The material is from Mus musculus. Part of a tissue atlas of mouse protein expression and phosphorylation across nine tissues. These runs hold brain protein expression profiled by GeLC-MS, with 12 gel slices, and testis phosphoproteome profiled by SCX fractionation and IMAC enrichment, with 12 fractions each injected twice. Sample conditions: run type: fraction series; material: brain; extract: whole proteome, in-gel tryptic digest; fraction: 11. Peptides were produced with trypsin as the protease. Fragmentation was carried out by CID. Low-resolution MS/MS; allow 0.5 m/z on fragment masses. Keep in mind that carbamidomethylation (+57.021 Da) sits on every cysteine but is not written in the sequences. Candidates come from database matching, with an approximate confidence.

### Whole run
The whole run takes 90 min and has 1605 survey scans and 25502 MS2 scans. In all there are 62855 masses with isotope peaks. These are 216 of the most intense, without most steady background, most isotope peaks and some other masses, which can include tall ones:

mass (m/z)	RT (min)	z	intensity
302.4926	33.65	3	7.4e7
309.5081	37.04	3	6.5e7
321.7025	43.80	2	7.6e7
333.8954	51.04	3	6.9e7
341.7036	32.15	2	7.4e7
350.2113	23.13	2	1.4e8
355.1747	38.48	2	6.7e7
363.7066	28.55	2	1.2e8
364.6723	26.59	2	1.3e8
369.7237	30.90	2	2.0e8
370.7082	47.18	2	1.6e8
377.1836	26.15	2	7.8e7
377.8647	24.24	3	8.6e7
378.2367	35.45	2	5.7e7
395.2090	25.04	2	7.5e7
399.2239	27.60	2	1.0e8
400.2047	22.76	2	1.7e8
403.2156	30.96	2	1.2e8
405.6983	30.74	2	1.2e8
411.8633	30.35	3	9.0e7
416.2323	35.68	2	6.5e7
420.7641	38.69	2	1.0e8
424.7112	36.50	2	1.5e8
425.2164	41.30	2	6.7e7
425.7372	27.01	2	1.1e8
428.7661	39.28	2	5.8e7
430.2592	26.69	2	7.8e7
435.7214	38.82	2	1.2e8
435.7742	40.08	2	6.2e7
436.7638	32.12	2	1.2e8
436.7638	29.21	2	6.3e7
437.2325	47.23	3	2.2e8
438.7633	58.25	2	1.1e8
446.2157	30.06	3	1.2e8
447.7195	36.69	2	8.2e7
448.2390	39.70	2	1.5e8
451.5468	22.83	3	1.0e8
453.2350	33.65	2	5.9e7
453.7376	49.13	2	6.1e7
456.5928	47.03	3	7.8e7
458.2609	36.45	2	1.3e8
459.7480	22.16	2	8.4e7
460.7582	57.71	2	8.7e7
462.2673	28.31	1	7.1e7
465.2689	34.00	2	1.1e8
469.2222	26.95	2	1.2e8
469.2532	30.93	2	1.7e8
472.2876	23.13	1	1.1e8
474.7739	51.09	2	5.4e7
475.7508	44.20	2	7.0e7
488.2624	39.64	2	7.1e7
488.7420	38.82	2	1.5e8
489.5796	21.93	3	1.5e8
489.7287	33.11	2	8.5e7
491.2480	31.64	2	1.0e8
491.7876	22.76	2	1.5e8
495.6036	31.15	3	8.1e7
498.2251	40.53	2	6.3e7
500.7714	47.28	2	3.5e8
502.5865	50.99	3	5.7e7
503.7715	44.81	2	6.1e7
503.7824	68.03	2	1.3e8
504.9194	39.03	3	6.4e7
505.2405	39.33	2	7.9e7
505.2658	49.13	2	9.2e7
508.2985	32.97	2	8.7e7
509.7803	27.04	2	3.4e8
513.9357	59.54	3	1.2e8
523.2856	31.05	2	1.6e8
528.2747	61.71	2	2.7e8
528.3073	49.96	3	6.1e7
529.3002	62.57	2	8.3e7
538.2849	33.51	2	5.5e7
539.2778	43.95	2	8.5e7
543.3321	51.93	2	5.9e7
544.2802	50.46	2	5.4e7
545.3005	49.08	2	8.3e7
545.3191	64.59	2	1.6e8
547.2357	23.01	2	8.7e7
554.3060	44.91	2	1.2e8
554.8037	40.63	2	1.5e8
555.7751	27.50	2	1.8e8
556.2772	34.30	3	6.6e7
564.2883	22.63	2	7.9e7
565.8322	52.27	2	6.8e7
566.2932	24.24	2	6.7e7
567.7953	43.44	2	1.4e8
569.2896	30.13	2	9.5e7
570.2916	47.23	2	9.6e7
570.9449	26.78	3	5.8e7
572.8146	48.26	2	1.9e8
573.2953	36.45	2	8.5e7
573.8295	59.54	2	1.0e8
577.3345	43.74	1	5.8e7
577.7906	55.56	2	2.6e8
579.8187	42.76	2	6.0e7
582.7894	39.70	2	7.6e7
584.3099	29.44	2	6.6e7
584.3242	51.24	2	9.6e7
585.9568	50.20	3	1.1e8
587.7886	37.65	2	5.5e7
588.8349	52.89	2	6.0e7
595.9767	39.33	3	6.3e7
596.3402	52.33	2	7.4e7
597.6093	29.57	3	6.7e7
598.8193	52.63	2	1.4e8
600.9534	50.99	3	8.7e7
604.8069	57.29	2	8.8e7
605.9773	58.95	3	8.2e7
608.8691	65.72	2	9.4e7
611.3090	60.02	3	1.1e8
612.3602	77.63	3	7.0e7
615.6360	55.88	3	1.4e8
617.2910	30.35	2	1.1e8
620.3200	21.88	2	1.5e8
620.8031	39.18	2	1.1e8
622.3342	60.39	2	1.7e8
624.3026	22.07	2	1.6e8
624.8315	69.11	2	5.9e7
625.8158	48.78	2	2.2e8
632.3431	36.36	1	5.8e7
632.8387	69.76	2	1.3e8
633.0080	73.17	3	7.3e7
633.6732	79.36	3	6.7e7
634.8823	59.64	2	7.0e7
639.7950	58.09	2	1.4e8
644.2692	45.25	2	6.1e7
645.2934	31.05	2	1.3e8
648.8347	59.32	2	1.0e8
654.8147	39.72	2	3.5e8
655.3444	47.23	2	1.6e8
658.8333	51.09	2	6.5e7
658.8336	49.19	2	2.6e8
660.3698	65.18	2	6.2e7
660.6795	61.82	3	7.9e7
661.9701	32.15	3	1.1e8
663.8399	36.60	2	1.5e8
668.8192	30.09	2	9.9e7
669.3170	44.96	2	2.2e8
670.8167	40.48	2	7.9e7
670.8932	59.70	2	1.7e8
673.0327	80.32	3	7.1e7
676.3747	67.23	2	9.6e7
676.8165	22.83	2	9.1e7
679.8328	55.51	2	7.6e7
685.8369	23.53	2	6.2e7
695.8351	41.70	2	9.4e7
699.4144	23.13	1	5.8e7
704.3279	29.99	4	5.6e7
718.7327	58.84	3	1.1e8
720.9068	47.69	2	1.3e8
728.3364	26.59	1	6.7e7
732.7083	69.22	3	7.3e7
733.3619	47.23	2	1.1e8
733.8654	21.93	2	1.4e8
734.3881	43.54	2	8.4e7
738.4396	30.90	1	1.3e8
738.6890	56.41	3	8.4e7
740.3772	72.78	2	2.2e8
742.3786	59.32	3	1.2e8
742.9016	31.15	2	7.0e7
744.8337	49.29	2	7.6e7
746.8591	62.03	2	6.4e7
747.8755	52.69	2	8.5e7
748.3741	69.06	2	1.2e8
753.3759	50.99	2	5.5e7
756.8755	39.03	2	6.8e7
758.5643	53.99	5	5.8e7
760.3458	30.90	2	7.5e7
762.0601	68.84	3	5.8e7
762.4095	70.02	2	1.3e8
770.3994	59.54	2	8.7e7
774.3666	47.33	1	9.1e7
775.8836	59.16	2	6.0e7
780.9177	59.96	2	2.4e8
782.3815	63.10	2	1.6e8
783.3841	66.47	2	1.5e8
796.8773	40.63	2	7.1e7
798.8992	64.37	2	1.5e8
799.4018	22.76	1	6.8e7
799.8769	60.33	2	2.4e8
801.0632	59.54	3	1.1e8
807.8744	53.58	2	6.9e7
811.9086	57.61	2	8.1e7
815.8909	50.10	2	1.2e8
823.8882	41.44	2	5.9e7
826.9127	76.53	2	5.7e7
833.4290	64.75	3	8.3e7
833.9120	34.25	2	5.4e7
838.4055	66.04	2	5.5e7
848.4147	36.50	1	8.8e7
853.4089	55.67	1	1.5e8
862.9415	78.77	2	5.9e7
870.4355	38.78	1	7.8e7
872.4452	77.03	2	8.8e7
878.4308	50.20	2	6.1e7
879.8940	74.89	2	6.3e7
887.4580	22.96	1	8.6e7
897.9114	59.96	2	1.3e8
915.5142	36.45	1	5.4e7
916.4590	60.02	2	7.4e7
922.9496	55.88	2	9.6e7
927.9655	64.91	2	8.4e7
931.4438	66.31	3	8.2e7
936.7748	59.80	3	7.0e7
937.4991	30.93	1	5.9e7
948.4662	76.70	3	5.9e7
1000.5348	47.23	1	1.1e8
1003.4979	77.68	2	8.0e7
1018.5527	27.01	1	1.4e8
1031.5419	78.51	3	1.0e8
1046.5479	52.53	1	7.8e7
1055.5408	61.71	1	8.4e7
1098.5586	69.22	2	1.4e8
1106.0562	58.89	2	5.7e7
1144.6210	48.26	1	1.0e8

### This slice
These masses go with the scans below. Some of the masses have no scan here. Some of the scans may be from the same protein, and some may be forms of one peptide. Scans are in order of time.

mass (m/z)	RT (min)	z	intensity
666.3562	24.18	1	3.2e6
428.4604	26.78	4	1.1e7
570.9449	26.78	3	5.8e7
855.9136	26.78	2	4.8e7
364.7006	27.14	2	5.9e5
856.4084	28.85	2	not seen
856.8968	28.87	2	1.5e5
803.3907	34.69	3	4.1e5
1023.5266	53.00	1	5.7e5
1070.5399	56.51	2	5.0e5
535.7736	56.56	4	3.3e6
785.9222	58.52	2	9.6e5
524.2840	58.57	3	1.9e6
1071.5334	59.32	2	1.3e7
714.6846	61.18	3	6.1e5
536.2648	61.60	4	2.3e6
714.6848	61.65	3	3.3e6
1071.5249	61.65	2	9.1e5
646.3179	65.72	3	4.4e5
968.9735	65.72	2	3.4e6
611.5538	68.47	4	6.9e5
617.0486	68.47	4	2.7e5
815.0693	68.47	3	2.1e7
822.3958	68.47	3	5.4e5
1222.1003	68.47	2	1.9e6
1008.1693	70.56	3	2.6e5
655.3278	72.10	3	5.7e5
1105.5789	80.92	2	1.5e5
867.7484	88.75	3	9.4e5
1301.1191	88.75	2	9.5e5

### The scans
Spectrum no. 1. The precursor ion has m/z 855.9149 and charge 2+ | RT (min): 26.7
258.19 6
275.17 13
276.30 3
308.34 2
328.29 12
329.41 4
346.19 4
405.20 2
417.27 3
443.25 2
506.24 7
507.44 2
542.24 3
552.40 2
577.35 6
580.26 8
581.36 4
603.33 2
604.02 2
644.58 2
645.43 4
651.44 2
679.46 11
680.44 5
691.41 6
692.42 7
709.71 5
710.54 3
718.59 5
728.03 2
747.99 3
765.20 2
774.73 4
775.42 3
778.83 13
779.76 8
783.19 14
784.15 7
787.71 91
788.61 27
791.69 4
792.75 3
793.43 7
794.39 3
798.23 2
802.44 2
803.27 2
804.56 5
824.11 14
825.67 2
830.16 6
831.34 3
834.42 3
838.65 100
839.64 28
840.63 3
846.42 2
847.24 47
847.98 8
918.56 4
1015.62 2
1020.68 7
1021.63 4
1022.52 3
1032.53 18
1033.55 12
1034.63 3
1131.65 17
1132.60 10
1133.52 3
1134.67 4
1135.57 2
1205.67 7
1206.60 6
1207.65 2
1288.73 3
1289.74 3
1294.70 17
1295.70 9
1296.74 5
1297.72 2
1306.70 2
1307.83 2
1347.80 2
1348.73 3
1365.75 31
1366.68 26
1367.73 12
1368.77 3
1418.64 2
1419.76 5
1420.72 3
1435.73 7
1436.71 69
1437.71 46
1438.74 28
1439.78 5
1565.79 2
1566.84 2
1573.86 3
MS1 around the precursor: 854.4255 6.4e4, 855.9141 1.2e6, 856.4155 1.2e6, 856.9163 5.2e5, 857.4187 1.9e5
Fragment ions: 506.24 -> y4 | 577.35 -> y5 | 691.41 -> y6 | 804.56 -> y7 | 918.56 -> y8 | 1032.53 -> y9 | 1131.65 -> y10 | 1294.70 -> y11 | 1365.75 -> y12 | 1436.71 -> y13 | 1573.86 -> y14 | 787.71 -> y14^2 | 275.17 -> b2 | 346.19 -> b3 | 417.27 -> b4 | 580.26 -> b5 | 679.46 -> b6 | 793.43 -> b7 | 1020.68 -> b9 | 1134.67 -> b10 | 1205.67 -> b11 | 1306.70 -> b12 | 1435.73 -> b13 | 783.19 -> b14^2 | 1348.73 -> y12-NH3 | 1419.76 -> y13-NH3 | 328.29 -> b3-H2O | 775.42 -> b7-H2O | 1288.73 -> b12-H2O | 847.24 -> parent-H2O^2 | 507.44 -> y4+i | 581.36 -> b5+i | 680.44 -> b6+i | 794.39 -> b7+i | 1021.63 -> b9+i | 1033.55 -> y9+i | 1132.60 -> y10+i | 1135.57 -> b10+i | 1206.60 -> b11+i | 1295.70 -> y11+i | 1307.83 -> b12+i | 1366.68 -> y12+i | 1420.72 -> y13-NH3+i | 1437.71 -> y13+i
Assignment: HHAAYVNNLNATEEK
Estimated probability: 0.99
Other possibilities: nothing close

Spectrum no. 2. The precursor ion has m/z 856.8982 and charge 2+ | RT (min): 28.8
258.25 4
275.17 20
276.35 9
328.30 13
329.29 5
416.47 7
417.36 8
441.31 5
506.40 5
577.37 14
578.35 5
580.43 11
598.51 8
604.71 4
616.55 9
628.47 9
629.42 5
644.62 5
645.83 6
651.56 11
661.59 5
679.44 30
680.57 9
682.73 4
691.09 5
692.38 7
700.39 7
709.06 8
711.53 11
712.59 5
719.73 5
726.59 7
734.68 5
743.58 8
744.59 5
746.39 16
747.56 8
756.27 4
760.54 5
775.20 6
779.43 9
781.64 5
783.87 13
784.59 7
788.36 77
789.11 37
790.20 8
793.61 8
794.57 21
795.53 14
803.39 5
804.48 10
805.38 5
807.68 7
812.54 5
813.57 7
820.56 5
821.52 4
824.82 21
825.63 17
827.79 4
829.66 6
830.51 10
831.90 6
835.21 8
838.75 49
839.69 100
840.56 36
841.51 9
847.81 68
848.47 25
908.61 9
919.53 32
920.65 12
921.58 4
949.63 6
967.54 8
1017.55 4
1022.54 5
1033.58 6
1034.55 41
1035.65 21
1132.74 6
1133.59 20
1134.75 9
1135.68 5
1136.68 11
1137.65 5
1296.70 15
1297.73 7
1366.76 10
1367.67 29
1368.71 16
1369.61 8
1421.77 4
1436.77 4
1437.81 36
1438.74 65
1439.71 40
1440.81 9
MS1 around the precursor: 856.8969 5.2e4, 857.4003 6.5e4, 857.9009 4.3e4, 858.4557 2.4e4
Compared with scan 1, this peptide measures about 1.97 Da heavier. The peaks in common include that scan's b2, b4, b5, b6, y4 and y5.
Fragment ions: 506.40 -> y4 | 577.37 -> y5 | 692.38 -> y6 | 919.53 -> y8 | 1034.55 -> y9 | 1133.59 -> y10 | 1296.70 -> y11 | 1367.67 -> y12 | 1438.74 -> y13 | 788.36 -> y14^2 | 275.17 -> b2 | 417.36 -> b4 | 580.43 -> b5 | 679.44 -> b6 | 794.57 -> b7 | 908.61 -> b8 | 1136.68 -> b10 | 1437.81 -> b13 | 258.25 -> y2-H2O | 1017.55 -> y9-NH3 | 1421.77 -> y13-NH3 | 328.30 -> b3-H2O | 847.81 -> parent-H2O^2 | 578.35 -> y5+i | 680.57 -> b6+i | 795.53 -> b7+i | 920.65 -> y8+i | 1035.65 -> y9+i | 1134.75 -> y10+i | 1137.65 -> b10+i | 1297.73 -> y11+i | 1368.71 -> y12+i | 1439.71 -> y13+i
Assignment: HHAAYVN[+0.9840]NLN[+0.9840]ATEEK
Estimated probability: 0.70
Other possibilities: HHAAYVN[+0.9840]N[+0.9840]LNATEEK 0.20; HHAAYVNN[+0.9840]LN[+0.9840]ATEEK 0.05

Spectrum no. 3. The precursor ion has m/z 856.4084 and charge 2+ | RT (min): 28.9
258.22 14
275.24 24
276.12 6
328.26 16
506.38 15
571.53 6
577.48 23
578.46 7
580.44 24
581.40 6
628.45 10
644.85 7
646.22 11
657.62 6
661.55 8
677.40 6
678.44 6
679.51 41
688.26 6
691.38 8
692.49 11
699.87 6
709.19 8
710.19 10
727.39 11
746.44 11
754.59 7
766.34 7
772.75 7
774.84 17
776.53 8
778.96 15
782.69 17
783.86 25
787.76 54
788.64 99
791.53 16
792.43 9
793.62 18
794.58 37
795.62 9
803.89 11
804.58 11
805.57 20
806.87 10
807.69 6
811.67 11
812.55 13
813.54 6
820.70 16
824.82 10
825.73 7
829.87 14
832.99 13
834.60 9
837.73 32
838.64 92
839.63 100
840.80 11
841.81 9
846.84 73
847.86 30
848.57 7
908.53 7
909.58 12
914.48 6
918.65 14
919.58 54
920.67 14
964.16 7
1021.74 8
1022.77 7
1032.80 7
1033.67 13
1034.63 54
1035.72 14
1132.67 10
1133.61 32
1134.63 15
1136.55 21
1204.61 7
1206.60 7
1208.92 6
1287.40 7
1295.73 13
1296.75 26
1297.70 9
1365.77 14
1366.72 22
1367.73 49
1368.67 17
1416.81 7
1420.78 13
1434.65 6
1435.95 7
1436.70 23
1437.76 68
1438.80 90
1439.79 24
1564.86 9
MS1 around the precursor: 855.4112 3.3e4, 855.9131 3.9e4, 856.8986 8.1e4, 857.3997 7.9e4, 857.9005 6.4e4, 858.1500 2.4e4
Compared with scan 1, the neutral mass is about 0.99 Da heavier. The peaks in common include that scan's b2, b5, b6, y4, y5, y6, y7 and y8.
Fragment ions: 506.38 -> y4 | 577.48 -> y5 | 691.38 -> y6 | 804.58 -> y7 | 918.65 -> y8 | 1033.67 -> y9 | 1132.67 -> y10 | 1295.73 -> y11 | 1366.72 -> y12 | 1437.76 -> y13 | 275.24 -> b2 | 580.44 -> b5 | 679.51 -> b6 | 794.58 -> b7 | 908.53 -> b8 | 1021.74 -> b9 | 1206.60 -> b11 | 1436.70 -> b13 | 1420.78 -> y13-NH3 | 328.26 -> b3-H2O | 661.55 -> b6-H2O | 776.53 -> b7-H2O | 258.22 -> y2-H2O or b2-NH3 | 578.46 -> y5+i | 581.40 -> b5+i | 795.62 -> b7+i
Assignment: HHAAYVN[+0.9840]NLNATEEK
Estimated probability: 0.80
Other possibilities: HHAAYVNN[+0.9840]LNATEEK 0.15

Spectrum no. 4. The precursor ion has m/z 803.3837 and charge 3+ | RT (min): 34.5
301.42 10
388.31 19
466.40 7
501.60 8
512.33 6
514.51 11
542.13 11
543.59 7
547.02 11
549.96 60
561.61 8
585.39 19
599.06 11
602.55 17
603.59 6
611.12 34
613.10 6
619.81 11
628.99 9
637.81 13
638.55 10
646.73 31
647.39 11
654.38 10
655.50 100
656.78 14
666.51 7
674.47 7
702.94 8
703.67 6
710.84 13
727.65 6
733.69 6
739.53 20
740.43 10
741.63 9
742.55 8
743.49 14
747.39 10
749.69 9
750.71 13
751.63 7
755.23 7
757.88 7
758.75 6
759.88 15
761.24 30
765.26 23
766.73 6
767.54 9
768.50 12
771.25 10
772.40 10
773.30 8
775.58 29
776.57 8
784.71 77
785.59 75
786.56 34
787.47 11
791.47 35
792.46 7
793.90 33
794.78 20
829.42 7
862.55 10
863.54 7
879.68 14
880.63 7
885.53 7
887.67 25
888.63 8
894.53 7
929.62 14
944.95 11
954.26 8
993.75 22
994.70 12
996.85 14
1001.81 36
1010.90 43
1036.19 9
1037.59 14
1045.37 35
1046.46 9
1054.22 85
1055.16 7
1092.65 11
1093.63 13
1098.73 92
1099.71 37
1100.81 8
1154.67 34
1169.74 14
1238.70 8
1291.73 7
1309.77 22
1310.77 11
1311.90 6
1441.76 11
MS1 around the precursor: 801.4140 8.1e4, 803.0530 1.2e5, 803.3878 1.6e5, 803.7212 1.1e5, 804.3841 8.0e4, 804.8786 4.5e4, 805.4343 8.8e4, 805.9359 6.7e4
Fragment ions: 301.42 -> y3 | 388.31 -> y4 | 501.60 -> y5 | 602.55 -> y6 | 703.67 -> y7 | 887.67 -> y9 | 829.42 -> y17^2 | 1036.19 -> y21^2 | 879.68 -> b8 | 512.33 -> b10^2 | 1238.70 -> b12 | 619.81 -> b12^2 | 1309.77 -> b13 | 655.50 -> b13^2 | 1010.90 -> b20^2 | 862.55 -> b8-NH3 | 1092.65 -> b11-H2O | 1093.63 -> b11-NH3 | 611.12 -> b12-H2O^2 | 1291.73 -> b13-H2O | 603.59 -> y6+i | 863.54 -> b8-NH3+i | 880.63 -> b8+i | 888.63 -> y9+i | 1310.77 -> b13+i
Assignment: EHANIDAQSGSQAPN[+0.9840]PSTTISPGK
Estimated probability: 0.60
Other possibilities: EHANIDAQSGSQ[+0.9840]APNPSTTISPGK 0.10; EHANIDAQ[+0.9840]SGSQAPNPSTTISPGK 0.10; EHANIDAQSGSQAPNPSTTISPGK as its M+1 isotope 0.10

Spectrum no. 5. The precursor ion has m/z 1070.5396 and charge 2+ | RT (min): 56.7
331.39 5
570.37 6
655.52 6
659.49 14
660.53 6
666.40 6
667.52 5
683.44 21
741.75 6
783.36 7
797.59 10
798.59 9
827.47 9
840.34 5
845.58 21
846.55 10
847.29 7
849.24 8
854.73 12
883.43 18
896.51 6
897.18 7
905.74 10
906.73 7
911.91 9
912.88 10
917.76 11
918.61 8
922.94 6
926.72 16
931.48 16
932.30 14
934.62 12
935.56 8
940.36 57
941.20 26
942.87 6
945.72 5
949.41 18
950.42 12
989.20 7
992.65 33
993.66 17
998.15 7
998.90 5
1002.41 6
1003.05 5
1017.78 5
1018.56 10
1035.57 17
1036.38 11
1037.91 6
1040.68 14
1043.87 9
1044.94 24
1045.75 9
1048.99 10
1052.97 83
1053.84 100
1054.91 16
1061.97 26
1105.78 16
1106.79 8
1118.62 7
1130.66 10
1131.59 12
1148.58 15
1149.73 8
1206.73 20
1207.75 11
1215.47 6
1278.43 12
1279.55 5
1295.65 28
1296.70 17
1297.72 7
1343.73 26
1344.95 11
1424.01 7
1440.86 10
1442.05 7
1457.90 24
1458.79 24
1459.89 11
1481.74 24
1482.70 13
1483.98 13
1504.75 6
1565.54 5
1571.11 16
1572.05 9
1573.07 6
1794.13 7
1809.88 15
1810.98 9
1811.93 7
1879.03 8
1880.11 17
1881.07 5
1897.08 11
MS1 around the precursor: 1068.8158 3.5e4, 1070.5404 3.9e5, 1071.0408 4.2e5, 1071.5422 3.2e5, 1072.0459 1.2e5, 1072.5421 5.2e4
Fragment ions: 331.39 -> y3 | 659.49 -> y6 | 845.58 -> y7 | 992.65 -> y8 | 1105.78 -> y9 | 1206.73 -> y10 | 1343.73 -> y11 | 1457.90 -> y12 | 854.73 -> y14^2 | 940.36 -> y17^2 | 570.37 -> b6 | 683.44 -> b7 | 797.59 -> b8 | 934.62 -> b9 | 1035.57 -> b10 | 1148.58 -> b11 | 1295.65 -> b12 | 1481.74 -> b13 | 1809.88 -> b16 | 905.74 -> b16^2 | 1897.08 -> b17 | 827.47 -> y7-H2O | 1440.86 -> y12-NH3 | 666.40 -> b7-NH3 | 1018.56 -> b10-NH3 | 1130.66 -> b11-H2O | 1131.59 -> b11-NH3 | 655.52 -> a7 | 1879.03 -> y17 or b17-H2O | 1061.97 -> parent-H2O^2 | 660.53 -> y6+i | 846.55 -> y7+i | 935.56 -> b9+i | 993.66 -> y8+i | 1036.38 -> b10+i | 1106.79 -> y9+i | 1149.73 -> b11+i | 1207.75 -> y10+i | 1296.70 -> b12+i | 1442.05 -> y12-NH3+i | 1458.79 -> y12+i | 1482.70 -> b13+i | 1810.98 -> b16+i
Assignment: FNGGGHINHTIFWTNLSPK
Estimated probability: 0.99
Other possibilities: nothing close

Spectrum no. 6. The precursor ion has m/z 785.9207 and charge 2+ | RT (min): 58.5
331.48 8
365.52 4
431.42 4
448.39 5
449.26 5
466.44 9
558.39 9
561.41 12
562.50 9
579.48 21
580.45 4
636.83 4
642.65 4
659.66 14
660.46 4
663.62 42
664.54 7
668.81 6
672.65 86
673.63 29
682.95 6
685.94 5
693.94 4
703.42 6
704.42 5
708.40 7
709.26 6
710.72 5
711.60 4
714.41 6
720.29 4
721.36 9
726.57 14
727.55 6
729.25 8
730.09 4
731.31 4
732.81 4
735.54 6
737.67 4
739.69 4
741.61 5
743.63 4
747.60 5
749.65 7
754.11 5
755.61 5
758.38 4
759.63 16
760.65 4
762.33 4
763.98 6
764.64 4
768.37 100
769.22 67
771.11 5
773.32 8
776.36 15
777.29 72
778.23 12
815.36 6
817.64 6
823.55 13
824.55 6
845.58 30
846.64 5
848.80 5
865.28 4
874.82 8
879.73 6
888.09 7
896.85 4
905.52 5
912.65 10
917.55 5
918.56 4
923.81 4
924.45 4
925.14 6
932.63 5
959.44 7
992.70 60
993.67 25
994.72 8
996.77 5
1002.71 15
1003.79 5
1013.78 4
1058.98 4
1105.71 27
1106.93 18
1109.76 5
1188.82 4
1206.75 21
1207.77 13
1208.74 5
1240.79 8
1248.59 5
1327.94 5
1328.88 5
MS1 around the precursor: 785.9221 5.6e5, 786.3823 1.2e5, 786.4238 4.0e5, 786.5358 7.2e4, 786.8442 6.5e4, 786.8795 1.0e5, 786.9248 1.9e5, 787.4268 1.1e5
Compared with scan 5, this peptide measures about 569.24 Da lighter. Shared peaks include scan 5's y3, y6, y7, y8, y9 and y10. Shifted by that mass: that scan's b10 to 466.44 (b4 here), b11 to 579.48 (b5 here), b12 to 726.57 (b6 here), b13 to 912.65 (b7 here), b16 to 1240.79 (b10 here).
Fragment ions: 331.48 -> y3 | 558.39 -> y5 | 659.66 -> y6 | 845.58 -> y7 | 992.70 -> y8 | 1105.71 -> y9 | 1206.75 -> y10 | 672.65 -> y11^2 | 466.44 -> b4 | 579.48 -> b5 | 726.57 -> b6 | 912.65 -> b7 | 1013.78 -> b8 | 1240.79 -> b10 | 1327.94 -> b11 | 1188.82 -> y10-H2O | 663.62 -> y11-H2O^2 | 448.39 -> b4-H2O | 449.26 -> b4-NH3 | 561.41 -> b5-H2O | 1109.76 -> b9-H2O | 777.29 -> parent-H2O^2 | 580.45 -> b5+i | 727.55 -> b6+i | 846.64 -> y7+i | 993.67 -> y8+i | 1207.77 -> y10+i | 1328.88 -> b11+i
Assignment: INHTIFWTNLSPK
Estimated probability: 0.99
Other possibilities: nothing close

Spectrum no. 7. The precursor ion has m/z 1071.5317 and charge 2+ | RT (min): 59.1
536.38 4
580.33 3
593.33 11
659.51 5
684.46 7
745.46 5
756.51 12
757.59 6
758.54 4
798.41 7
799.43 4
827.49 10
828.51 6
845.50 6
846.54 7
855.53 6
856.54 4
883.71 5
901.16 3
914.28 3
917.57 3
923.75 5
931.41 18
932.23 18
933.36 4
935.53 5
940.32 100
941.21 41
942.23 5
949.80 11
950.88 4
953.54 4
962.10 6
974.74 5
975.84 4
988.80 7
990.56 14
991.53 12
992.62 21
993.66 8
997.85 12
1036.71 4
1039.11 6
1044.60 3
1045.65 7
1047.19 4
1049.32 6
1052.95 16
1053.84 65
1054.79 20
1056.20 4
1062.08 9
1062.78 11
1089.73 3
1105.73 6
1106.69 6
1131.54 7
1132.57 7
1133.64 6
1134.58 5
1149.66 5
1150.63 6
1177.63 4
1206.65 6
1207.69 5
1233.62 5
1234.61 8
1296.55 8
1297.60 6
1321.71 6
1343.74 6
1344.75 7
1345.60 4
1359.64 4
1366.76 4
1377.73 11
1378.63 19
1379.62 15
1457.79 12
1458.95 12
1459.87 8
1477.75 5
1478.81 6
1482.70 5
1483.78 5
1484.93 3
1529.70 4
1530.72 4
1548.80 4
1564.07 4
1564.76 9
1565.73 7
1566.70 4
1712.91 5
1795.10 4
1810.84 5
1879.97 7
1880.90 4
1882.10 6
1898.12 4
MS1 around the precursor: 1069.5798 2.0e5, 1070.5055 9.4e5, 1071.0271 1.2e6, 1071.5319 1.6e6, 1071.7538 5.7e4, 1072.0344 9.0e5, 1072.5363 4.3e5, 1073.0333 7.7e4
Fragment ions: 659.51 -> y6 | 845.50 -> y7 | 992.62 -> y8 | 1105.73 -> y9 | 1206.65 -> y10 | 1343.74 -> y11 | 1457.79 -> y12 | 940.32 -> y17^2 | 684.46 -> b7 | 798.41 -> b8 | 935.53 -> b9 | 1149.66 -> b11 | 1296.55 -> b12 | 1482.70 -> b13 | 1810.84 -> b16 | 1898.12 -> b17 | 949.80 -> b17^2 | 827.49 -> y7-H2O | 917.57 -> b9-H2O | 1131.54 -> b11-H2O | 1132.57 -> b11-NH3 | 1879.97 -> b17-H2O | 997.85 -> y18^2 or b18^2 | 1062.08 -> parent-H2O^2 | 799.43 -> b8+i | 993.66 -> y8+i | 1133.64 -> b11-NH3+i | 1207.69 -> y10+i | 1297.60 -> b12+i | 1458.95 -> y12+i | 1483.78 -> b13+i
Assignment: FN[+0.9840]GGGHINHTIFWTNLSPK as its M+1 isotope
Estimated probability: 0.90
Other possibilities: nothing close

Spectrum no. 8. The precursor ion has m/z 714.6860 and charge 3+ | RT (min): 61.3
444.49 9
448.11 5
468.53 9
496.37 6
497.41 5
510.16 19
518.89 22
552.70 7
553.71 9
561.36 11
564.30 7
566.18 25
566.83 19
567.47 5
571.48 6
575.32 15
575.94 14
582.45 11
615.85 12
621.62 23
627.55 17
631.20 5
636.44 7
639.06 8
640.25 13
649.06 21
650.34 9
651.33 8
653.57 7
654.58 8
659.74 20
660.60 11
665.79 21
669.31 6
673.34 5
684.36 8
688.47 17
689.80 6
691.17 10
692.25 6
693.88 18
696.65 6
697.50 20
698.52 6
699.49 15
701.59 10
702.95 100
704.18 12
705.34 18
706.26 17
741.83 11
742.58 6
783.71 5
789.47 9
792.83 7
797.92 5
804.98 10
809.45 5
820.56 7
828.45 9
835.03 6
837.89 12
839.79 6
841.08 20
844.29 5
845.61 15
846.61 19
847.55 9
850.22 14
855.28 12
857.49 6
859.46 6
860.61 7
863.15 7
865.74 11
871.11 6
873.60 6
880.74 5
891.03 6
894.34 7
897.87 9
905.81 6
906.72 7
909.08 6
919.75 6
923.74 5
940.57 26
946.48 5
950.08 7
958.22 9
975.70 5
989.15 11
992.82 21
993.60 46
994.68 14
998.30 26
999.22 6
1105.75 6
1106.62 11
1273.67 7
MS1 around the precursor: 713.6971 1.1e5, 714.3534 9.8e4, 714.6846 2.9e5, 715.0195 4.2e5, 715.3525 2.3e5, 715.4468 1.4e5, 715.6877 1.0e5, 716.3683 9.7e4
Fragment ions: 993.60 -> y8 | 1106.62 -> y9 | 553.71 -> y9^2 | 855.28 -> y14^2 | 940.57 -> y17^2 | 684.36 -> b7 | 468.53 -> b9^2 | 518.89 -> b10^2 | 575.32 -> b11^2 | 649.06 -> b12^2 | 741.83 -> b13^2 | 850.22 -> b15^2 | 950.08 -> b17^2 | 828.45 -> y7-H2O | 841.08 -> b15-H2O^2 | 846.61 -> y7 or y14-NH3^2 | 998.30 -> y18^2 or b18^2 | 994.68 -> y8+i
Assignment: FN[+0.9840]GGGHINHTIFWTN[+0.9840]LSPK
Estimated probability: 0.90
Other possibilities: nothing close

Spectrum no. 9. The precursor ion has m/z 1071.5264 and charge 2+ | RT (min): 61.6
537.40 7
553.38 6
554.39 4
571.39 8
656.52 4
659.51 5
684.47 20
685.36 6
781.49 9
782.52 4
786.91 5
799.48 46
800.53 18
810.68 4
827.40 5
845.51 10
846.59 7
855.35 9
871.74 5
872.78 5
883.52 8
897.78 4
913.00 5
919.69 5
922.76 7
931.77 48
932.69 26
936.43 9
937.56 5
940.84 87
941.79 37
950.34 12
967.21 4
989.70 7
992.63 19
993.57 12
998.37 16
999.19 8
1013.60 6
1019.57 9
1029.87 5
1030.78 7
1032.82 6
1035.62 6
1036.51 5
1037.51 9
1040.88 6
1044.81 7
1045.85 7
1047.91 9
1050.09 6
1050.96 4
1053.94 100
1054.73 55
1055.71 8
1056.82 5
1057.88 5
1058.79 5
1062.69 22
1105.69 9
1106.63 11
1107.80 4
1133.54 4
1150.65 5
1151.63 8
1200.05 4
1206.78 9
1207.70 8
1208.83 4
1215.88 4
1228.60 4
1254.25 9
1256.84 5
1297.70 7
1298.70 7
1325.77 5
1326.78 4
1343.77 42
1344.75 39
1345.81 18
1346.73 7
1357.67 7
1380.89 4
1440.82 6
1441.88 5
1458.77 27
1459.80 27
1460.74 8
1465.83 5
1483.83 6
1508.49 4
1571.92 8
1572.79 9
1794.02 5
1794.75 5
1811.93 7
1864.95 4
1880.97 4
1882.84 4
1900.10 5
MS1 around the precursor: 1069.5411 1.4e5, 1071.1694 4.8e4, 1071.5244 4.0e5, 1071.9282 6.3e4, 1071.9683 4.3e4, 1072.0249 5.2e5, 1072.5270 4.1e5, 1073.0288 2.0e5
Same neutral mass as scan 8, in a different charge state and at about the same time. A modification may sit on another residue here, which would move the fragments between the two sites. The peaks in common include that scan's b7, y14^2 and y17^2.
Fragment ions: 659.51 -> y6 | 845.51 -> y7 | 992.63 -> y8 | 1105.69 -> y9 | 1206.78 -> y10 | 1343.77 -> y11 | 1458.77 -> y12 | 1571.92 -> y13 | 855.35 -> y14^2 | 883.52 -> y15^2 | 940.84 -> y17^2 | 571.39 -> b6 | 684.47 -> b7 | 799.48 -> b8 | 936.43 -> b9 | 1037.51 -> b10 | 1150.65 -> b11 | 1297.70 -> b12 | 1483.83 -> b13 | 1811.93 -> b16 | 1325.77 -> y11-H2O | 1440.82 -> y12-H2O | 931.77 -> y17-H2O^2 | 781.49 -> b8-H2O | 1019.57 -> b10-H2O | 1133.54 -> b11-NH3 | 1465.83 -> b13-H2O | 1794.02 -> b16-H2O | 1880.97 -> b17-H2O | 1062.69 -> parent-H2O^2 | 685.36 -> b7+i | 800.53 -> b8+i | 846.59 -> y7+i | 937.56 -> b9+i | 993.57 -> y8+i | 1207.70 -> y10+i | 1344.75 -> y11+i | 1459.80 -> y12+i | 1572.79 -> y13+i
Assignment: FN[+0.9840]GGGHIN[+0.9840]HTIFWTNLSPK
Estimated probability: 0.85
Other possibilities: nothing close

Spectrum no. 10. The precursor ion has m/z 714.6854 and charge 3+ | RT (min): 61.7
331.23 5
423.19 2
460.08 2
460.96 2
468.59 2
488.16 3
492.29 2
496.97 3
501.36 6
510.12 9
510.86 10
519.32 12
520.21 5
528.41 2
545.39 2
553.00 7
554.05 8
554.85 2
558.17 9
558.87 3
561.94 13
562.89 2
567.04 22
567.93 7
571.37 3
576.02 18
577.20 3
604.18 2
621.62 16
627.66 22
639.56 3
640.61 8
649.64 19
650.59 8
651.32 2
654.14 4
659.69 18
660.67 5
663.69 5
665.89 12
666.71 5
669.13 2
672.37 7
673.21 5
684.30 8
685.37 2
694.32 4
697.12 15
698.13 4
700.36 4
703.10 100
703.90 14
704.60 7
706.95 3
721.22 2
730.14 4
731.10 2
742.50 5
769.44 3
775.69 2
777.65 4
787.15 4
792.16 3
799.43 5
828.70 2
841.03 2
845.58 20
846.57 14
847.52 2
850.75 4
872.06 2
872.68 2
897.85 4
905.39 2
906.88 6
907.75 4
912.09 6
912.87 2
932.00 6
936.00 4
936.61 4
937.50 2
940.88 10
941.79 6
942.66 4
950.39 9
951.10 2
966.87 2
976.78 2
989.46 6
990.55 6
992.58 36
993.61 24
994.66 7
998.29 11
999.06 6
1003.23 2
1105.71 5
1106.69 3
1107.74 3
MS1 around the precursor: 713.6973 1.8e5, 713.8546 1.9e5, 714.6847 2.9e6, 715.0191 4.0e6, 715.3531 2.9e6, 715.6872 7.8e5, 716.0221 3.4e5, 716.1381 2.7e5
Same precursor as scan 8 and at about the same time. A modification may sit on another residue here, which would move the fragments between the two sites. Shared peaks include that scan's b7, b10^2 and b17^2.
Fragment ions: 331.23 -> y3 | 558.17 -> y5 | 845.58 -> y7 | 992.58 -> y8 | 1105.71 -> y9 | 627.66 -> y17^3 | 998.29 -> y18^2 | 665.89 -> y18^3 | 571.37 -> b6 | 684.30 -> b7 | 799.43 -> b8 | 519.32 -> b10^2 | 576.02 -> b11^2 | 649.64 -> b12^2 | 950.39 -> b17^2 | 640.61 -> b12-H2O^2 | 567.04 -> b11-H2O^2 or b15^3 | 940.88 -> y17^2 or b17-H2O^2 | 685.37 -> b7+i | 846.57 -> y7+i | 993.61 -> y8+i | 1106.69 -> y9+i
Assignment: FN[+0.9840]GGGHIN[+0.9840]HTIFWTNLSPK
Estimated probability: 0.90
Other possibilities: nothing close

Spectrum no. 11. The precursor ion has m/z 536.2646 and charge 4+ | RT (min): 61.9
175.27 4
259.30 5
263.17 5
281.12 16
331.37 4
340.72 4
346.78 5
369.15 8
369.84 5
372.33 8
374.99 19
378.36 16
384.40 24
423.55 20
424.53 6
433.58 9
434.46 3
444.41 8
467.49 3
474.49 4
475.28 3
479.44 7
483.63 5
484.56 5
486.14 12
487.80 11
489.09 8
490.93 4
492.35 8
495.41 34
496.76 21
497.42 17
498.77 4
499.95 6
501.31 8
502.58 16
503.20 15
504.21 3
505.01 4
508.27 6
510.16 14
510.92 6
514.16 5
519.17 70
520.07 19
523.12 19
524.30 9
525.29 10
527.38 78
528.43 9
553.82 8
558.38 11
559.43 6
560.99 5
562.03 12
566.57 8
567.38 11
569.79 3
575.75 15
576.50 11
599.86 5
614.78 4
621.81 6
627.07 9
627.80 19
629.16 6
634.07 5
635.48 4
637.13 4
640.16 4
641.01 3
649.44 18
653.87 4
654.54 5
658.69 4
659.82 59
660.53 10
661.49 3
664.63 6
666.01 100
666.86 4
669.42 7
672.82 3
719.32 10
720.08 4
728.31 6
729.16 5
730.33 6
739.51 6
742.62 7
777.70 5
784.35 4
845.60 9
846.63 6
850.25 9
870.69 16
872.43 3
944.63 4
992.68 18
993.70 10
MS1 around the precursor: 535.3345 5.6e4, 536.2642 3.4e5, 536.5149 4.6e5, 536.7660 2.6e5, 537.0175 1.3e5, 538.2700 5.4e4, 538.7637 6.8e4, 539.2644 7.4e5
Same neutral mass as scan 10, at another charge and at about the same time. Recurring here: that scan's b10^2, b11^2, b12^2, y5, y7 and y8.
Fragment ions: 444.41 -> y4 | 558.38 -> y5 | 845.60 -> y7 | 992.68 -> y8 | 496.76 -> y8^2 | 263.17 -> b2 | 519.17 -> b10^2 | 575.75 -> b11^2 | 384.40 -> b11^3 | 649.44 -> b12^2 | 495.41 -> b13^3 | 850.25 -> b15^2 | 666.01 -> y18^3 or b18^3 | 846.63 -> y7+i | 993.70 -> y8+i
Assignment: FN[+0.9840]GGGHIN[+0.9840]HTIFWTNLSPK
Estimated probability: 0.90
Other possibilities: nothing close

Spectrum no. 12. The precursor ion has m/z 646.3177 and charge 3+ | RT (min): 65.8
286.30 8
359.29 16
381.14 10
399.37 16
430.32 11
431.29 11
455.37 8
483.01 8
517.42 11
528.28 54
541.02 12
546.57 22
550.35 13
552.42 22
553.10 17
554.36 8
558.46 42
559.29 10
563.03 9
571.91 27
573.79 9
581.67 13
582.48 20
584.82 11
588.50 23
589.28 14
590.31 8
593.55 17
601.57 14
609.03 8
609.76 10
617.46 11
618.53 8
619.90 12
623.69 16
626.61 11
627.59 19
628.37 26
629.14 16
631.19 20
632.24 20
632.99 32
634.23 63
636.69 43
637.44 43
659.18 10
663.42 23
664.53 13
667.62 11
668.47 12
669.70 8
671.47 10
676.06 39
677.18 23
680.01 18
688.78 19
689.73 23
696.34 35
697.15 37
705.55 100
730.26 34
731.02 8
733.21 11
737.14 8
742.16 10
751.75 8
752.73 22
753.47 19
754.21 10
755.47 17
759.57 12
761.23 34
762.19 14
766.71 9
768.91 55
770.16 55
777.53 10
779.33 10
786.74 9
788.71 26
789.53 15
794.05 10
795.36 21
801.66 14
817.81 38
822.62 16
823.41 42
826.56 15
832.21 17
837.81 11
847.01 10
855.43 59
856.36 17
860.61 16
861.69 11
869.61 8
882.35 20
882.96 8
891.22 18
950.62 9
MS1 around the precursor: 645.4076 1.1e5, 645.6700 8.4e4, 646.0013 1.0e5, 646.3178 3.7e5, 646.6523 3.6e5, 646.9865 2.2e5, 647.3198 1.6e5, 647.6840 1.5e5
Fragment ions: 455.37 -> y4 | 755.47 -> y6 | 571.91 -> y10^2 | 628.37 -> y11^2 | 705.55 -> y13^2 | 770.16 -> y14^2 | 826.56 -> y15^2 | 399.37 -> b4 | 795.36 -> b8 | 528.28 -> b5 or y9^2
Assignment: GVEIEGPLSAQTNWDIAH
Estimated probability: 0.99
Other possibilities: nothing close

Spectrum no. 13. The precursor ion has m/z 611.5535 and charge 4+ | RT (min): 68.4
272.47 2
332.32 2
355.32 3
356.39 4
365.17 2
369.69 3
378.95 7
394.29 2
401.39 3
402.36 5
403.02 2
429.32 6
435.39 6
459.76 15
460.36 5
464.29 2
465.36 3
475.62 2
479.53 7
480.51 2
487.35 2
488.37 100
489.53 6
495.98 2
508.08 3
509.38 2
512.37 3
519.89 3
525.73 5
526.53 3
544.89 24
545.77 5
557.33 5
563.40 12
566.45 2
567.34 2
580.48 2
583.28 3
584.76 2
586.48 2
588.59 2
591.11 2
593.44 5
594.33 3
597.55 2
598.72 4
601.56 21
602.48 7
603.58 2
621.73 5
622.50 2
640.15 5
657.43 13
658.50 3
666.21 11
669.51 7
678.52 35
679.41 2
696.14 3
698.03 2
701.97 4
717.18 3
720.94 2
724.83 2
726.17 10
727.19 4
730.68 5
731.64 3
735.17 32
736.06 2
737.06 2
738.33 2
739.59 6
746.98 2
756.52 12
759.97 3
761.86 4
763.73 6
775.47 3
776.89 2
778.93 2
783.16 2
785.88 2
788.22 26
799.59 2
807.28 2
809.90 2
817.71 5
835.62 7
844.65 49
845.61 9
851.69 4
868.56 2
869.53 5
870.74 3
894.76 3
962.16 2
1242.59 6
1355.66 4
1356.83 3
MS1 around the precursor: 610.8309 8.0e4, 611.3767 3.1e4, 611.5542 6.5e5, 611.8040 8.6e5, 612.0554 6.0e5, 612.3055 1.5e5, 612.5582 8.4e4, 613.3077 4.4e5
Fragment ions: 459.76 -> y8^2 | 488.37 -> y9^2 | 544.89 -> y10^2 | 601.56 -> y11^2 | 666.21 -> y12^2 | 788.22 -> y14^2 | 844.65 -> y15^2 | 563.40 -> y15^3 | 657.43 -> b6 | 756.52 -> b7 | 869.53 -> b8 | 1242.59 -> b11 | 1355.66 -> b12 | 678.52 -> b12^2 | 735.17 -> b13^2 | 726.17 -> b13-H2O^2 | 658.50 -> b6+i | 1356.83 -> b12+i
Assignment: QVLGQMVIDEELLGDGHSYSPR
Estimated probability: 0.99
Other possibilities: nothing close

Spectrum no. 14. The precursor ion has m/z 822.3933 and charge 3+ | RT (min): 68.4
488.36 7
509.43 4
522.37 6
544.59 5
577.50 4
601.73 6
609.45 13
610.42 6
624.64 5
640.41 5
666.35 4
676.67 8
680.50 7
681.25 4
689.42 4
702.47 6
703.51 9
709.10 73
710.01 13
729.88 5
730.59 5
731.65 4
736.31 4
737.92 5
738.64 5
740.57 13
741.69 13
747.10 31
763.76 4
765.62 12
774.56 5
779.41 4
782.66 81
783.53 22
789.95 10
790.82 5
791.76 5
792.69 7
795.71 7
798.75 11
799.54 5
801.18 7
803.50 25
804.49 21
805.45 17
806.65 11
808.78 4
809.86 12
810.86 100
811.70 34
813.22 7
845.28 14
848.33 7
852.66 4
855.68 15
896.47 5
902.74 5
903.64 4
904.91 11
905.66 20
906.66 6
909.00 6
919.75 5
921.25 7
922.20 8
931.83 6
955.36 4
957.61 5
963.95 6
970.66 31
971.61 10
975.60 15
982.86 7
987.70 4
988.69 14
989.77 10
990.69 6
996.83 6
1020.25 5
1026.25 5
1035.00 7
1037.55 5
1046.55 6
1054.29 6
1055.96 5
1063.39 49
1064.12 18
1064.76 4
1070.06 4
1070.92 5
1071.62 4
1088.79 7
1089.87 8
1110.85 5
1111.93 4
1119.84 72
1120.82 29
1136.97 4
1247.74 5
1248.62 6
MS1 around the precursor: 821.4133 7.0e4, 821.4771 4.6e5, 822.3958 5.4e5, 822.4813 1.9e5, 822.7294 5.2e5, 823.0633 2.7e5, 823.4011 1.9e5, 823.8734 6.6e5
Fragment ions: 522.37 -> y4 | 609.45 -> y5 | 803.50 -> y7 | 975.60 -> y9 | 741.69 -> y13^2 | 855.68 -> y15^2 | 904.91 -> y16^2 | 970.66 -> y17^2 | 1063.39 -> y19^2 | 709.10 -> y19^3 | 1119.84 -> y20^2 | 747.10 -> y20^3 | 789.95 -> y14-H2O^2 | 765.62 -> b14-H2O^2 | 610.42 -> y5+i
Assignment: QVLGQMVIDEELLGDGHSYSPR plus a sodium ion in place of a proton (+21.982 Da), site not determined
Estimated probability: 0.90
Other possibilities: nothing close

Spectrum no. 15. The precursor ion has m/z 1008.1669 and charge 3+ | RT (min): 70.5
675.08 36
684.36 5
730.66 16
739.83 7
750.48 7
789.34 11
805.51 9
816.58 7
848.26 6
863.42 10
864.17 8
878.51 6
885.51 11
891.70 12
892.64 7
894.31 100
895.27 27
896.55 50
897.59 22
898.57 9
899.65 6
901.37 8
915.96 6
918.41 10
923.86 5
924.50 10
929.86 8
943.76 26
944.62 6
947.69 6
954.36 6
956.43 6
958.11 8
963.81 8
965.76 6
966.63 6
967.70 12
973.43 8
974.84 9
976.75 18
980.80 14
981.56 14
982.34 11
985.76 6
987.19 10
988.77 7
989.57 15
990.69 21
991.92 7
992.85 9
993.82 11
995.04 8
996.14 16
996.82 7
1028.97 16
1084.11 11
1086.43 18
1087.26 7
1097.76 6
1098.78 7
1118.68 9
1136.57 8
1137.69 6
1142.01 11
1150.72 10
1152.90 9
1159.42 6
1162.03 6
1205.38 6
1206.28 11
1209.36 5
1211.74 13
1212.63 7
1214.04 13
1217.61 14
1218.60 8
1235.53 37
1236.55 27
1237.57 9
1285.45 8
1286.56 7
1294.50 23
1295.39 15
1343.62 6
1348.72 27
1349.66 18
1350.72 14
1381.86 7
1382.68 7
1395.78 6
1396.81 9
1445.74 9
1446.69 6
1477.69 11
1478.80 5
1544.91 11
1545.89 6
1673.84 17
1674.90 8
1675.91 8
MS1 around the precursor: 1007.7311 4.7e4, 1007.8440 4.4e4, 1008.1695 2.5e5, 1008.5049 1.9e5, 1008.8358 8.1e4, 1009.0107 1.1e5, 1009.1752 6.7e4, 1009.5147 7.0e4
Fragment ions: 684.36 -> y6 | 896.55 -> y8 | 1348.72 -> y12 | 675.08 -> y12^2 | 1477.69 -> y13 | 789.34 -> y14^2 | 894.31 -> y16^2 | 943.76 -> y17^2 | 1028.97 -> y19^2 | 1086.43 -> y20^2 | 1214.04 -> y22^2 | 1294.50 -> y23^2 | 863.42 -> y23^3 | 1136.57 -> b10 | 1235.53 -> b11 | 1445.74 -> b13 | 1544.91 -> b14 | 1673.84 -> b15 | 1381.86 -> b25^2 | 878.51 -> y8-H2O | 1217.61 -> b11-H2O | 897.59 -> y8+i | 1137.69 -> b10+i | 1236.55 -> b11+i | 1349.66 -> y12+i | 1446.69 -> b13+i | 1478.80 -> y13+i | 1545.89 -> b14+i | 1674.90 -> b15+i
Assignment: YASICQQN[+0.9840]GIVPIVEPEILPDGDHDLK as its M+1 isotope
Estimated probability: 0.85
Other possibilities: nothing close

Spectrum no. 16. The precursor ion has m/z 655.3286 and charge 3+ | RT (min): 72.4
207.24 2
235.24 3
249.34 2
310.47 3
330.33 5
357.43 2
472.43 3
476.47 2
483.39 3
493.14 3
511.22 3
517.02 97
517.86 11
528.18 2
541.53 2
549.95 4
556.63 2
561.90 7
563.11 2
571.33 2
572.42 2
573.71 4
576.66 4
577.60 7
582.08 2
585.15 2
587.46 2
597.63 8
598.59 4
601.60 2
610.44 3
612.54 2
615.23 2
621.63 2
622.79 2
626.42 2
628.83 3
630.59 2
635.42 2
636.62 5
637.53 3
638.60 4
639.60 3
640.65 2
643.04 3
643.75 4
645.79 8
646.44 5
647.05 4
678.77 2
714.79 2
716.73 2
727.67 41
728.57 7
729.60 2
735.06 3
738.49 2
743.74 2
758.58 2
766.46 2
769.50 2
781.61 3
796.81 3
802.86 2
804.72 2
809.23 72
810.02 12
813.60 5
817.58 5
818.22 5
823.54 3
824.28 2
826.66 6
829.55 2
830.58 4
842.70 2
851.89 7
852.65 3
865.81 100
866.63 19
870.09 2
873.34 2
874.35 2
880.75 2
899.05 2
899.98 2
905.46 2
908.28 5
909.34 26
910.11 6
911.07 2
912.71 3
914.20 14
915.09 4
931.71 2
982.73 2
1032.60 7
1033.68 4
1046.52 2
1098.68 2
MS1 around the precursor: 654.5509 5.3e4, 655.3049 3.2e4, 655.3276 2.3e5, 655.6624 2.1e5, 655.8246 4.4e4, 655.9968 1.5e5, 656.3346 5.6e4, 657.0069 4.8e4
Fragment ions: 517.02 -> y11^2 | 865.81 -> y18^2 | 909.34 -> b19^2 | 914.20 -> b9-NH3 | 915.09 -> b9-NH3+i
Assignment: SM[+15.9949]VGGQLKNLTGSLGGGEDK
Estimated probability: 0.75
Other possibilities: nothing close

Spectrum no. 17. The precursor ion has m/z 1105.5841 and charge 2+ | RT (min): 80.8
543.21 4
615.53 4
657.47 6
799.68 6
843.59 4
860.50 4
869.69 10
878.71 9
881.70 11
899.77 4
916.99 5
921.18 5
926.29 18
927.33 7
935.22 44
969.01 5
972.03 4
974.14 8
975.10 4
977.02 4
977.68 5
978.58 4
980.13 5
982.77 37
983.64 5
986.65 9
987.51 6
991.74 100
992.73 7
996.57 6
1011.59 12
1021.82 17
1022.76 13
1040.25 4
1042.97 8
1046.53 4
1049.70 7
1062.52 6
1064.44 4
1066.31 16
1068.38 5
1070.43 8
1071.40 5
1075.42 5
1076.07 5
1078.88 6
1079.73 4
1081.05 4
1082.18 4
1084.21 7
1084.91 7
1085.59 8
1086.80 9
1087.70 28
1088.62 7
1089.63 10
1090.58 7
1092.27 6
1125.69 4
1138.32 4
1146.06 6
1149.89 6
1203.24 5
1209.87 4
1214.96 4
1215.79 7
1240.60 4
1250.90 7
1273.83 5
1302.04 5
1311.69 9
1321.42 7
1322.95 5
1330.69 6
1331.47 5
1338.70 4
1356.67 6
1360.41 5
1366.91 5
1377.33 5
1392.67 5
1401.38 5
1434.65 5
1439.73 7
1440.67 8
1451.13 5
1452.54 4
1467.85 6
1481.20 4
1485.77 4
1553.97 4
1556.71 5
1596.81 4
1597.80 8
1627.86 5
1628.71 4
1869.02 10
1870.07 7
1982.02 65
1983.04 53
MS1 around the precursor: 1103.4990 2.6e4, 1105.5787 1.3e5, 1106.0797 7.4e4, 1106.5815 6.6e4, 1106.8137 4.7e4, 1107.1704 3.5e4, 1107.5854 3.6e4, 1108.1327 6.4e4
Fragment ions: none
Assignment: not identified

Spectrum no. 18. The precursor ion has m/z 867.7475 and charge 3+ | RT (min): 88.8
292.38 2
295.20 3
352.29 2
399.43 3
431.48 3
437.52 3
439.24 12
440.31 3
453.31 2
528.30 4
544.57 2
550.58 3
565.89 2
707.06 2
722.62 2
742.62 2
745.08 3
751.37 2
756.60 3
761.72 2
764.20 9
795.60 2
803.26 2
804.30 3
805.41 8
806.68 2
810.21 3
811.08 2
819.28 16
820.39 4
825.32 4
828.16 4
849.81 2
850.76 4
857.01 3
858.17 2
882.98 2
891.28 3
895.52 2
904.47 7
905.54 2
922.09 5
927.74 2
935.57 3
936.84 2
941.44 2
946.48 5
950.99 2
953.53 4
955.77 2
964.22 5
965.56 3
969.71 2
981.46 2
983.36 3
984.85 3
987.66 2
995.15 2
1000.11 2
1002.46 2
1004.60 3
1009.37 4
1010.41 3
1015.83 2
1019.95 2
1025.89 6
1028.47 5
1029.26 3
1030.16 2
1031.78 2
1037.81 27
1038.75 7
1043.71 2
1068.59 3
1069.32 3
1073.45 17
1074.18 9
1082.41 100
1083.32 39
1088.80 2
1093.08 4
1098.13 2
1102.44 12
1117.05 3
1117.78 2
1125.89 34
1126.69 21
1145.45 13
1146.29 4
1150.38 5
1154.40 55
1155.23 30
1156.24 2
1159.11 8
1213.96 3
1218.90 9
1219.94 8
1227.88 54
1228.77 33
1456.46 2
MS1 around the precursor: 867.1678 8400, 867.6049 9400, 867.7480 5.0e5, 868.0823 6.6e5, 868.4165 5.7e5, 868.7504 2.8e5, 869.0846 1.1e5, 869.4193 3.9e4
Fragment ions: 295.20 -> y2 | 439.24 -> y4 | 1004.60 -> y9 | 1037.81 -> y19^2 | 528.30 -> b5 | 795.60 -> b8 | 953.53 -> b10 | 1082.41 -> b20^2 | 1125.89 -> b21^2 | 1154.40 -> b22^2 | 1227.88 -> b23^2 | 935.57 -> b10-H2O | 1218.90 -> b23-H2O^2 | 1073.45 -> b20-H2O^2 or b20-NH3^2 | 1102.44 -> y20^2 or y10-NH3 | 1145.45 -> b22-H2O^2 or b22-NH3^2 | 440.31 -> y4+i
Assignment: GVEIEGPLSAQTNWDIAHMISGFE
Estimated probability: 0.99
Other possibilities: nothing close

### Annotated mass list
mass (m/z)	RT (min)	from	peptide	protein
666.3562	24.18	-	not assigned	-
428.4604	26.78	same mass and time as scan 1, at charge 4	HHAAYVNNLNATEEK	Sod2
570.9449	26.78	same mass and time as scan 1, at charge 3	HHAAYVNNLNATEEK	Sod2
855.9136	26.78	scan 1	HHAAYVNNLNATEEK	Sod2
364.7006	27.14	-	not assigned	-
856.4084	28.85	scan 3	HHAAYVN[+0.9840]NLNATEEK (site uncertain)	Sod2
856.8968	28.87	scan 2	HHAAYVN[+0.9840]NLN[+0.9840]ATEEK (site uncertain)	Sod2
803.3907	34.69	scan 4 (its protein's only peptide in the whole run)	EHANIDAQSGSQAPN[+0.9840]PSTTISPGK (modification uncertain)	Sirt2 (rests on one peptide)
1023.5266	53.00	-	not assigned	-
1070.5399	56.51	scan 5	FNGGGHINHTIFWTNLSPK	Sod2
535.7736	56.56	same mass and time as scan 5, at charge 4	FNGGGHINHTIFWTNLSPK	Sod2
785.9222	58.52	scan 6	INHTIFWTNLSPK	Sod2
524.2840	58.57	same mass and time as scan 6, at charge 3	INHTIFWTNLSPK	Sod2
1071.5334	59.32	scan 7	FN[+0.9840]GGGHINHTIFWTNLSPK as its M+1 isotope	Sod2
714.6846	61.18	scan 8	FN[+0.9840]GGGHINHTIFWTN[+0.9840]LSPK	Sod2
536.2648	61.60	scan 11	FN[+0.9840]GGGHIN[+0.9840]HTIFWTNLSPK	Sod2
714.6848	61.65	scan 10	FN[+0.9840]GGGHIN[+0.9840]HTIFWTNLSPK	Sod2
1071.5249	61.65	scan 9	FN[+0.9840]GGGHIN[+0.9840]HTIFWTNLSPK	Sod2
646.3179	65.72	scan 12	GVEIEGPLSAQTNWDIAH	Psmb4
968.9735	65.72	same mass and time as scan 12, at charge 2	GVEIEGPLSAQTNWDIAH	Psmb4
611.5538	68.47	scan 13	QVLGQMVIDEELLGDGHSYSPR	Psmb4
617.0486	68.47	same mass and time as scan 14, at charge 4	QVLGQMVIDEELLGDGHSYSPR with a sodium ion in place of a proton (+21.982 Da) (unlocalised)	Psmb4
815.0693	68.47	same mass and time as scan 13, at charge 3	QVLGQMVIDEELLGDGHSYSPR	Psmb4
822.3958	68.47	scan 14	QVLGQMVIDEELLGDGHSYSPR with a sodium ion in place of a proton (+21.982 Da) (unlocalised)	Psmb4
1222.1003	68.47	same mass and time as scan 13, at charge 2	QVLGQMVIDEELLGDGHSYSPR	Psmb4
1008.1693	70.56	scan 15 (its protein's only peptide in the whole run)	YASICQQN[+0.9840]GIVPIVEPEILPDGDHDLK as its M+1 isotope	Aldoa (or a close relative) (rests on one peptide)
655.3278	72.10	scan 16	SM[+15.9949]VGGQLKNLTGSLGGGEDK (uncertain)	Cplx3, if the peptide is right
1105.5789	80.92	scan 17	not assigned	-
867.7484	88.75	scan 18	GVEIEGPLSAQTNWDIAHMISGFE	Psmb4
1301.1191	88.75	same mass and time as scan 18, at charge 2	GVEIEGPLSAQTNWDIAHMISGFE	Psmb4

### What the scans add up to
- Scans 1, 2, 3, 5, 6, 7, 8, 9, 10 and 11: 3 peptides of Superoxide dismutase [Mn], mitochondrial (Sod2, P09671). These scans cover residues 54-68 and 90-108 of its 222 residues.
- Scans 12, 13, 14 and 18: 3 peptides of Proteasome subunit beta type-4 (Psmb4, P99026). These scans cover residues 110-131 and 241-264 of its 264 residues.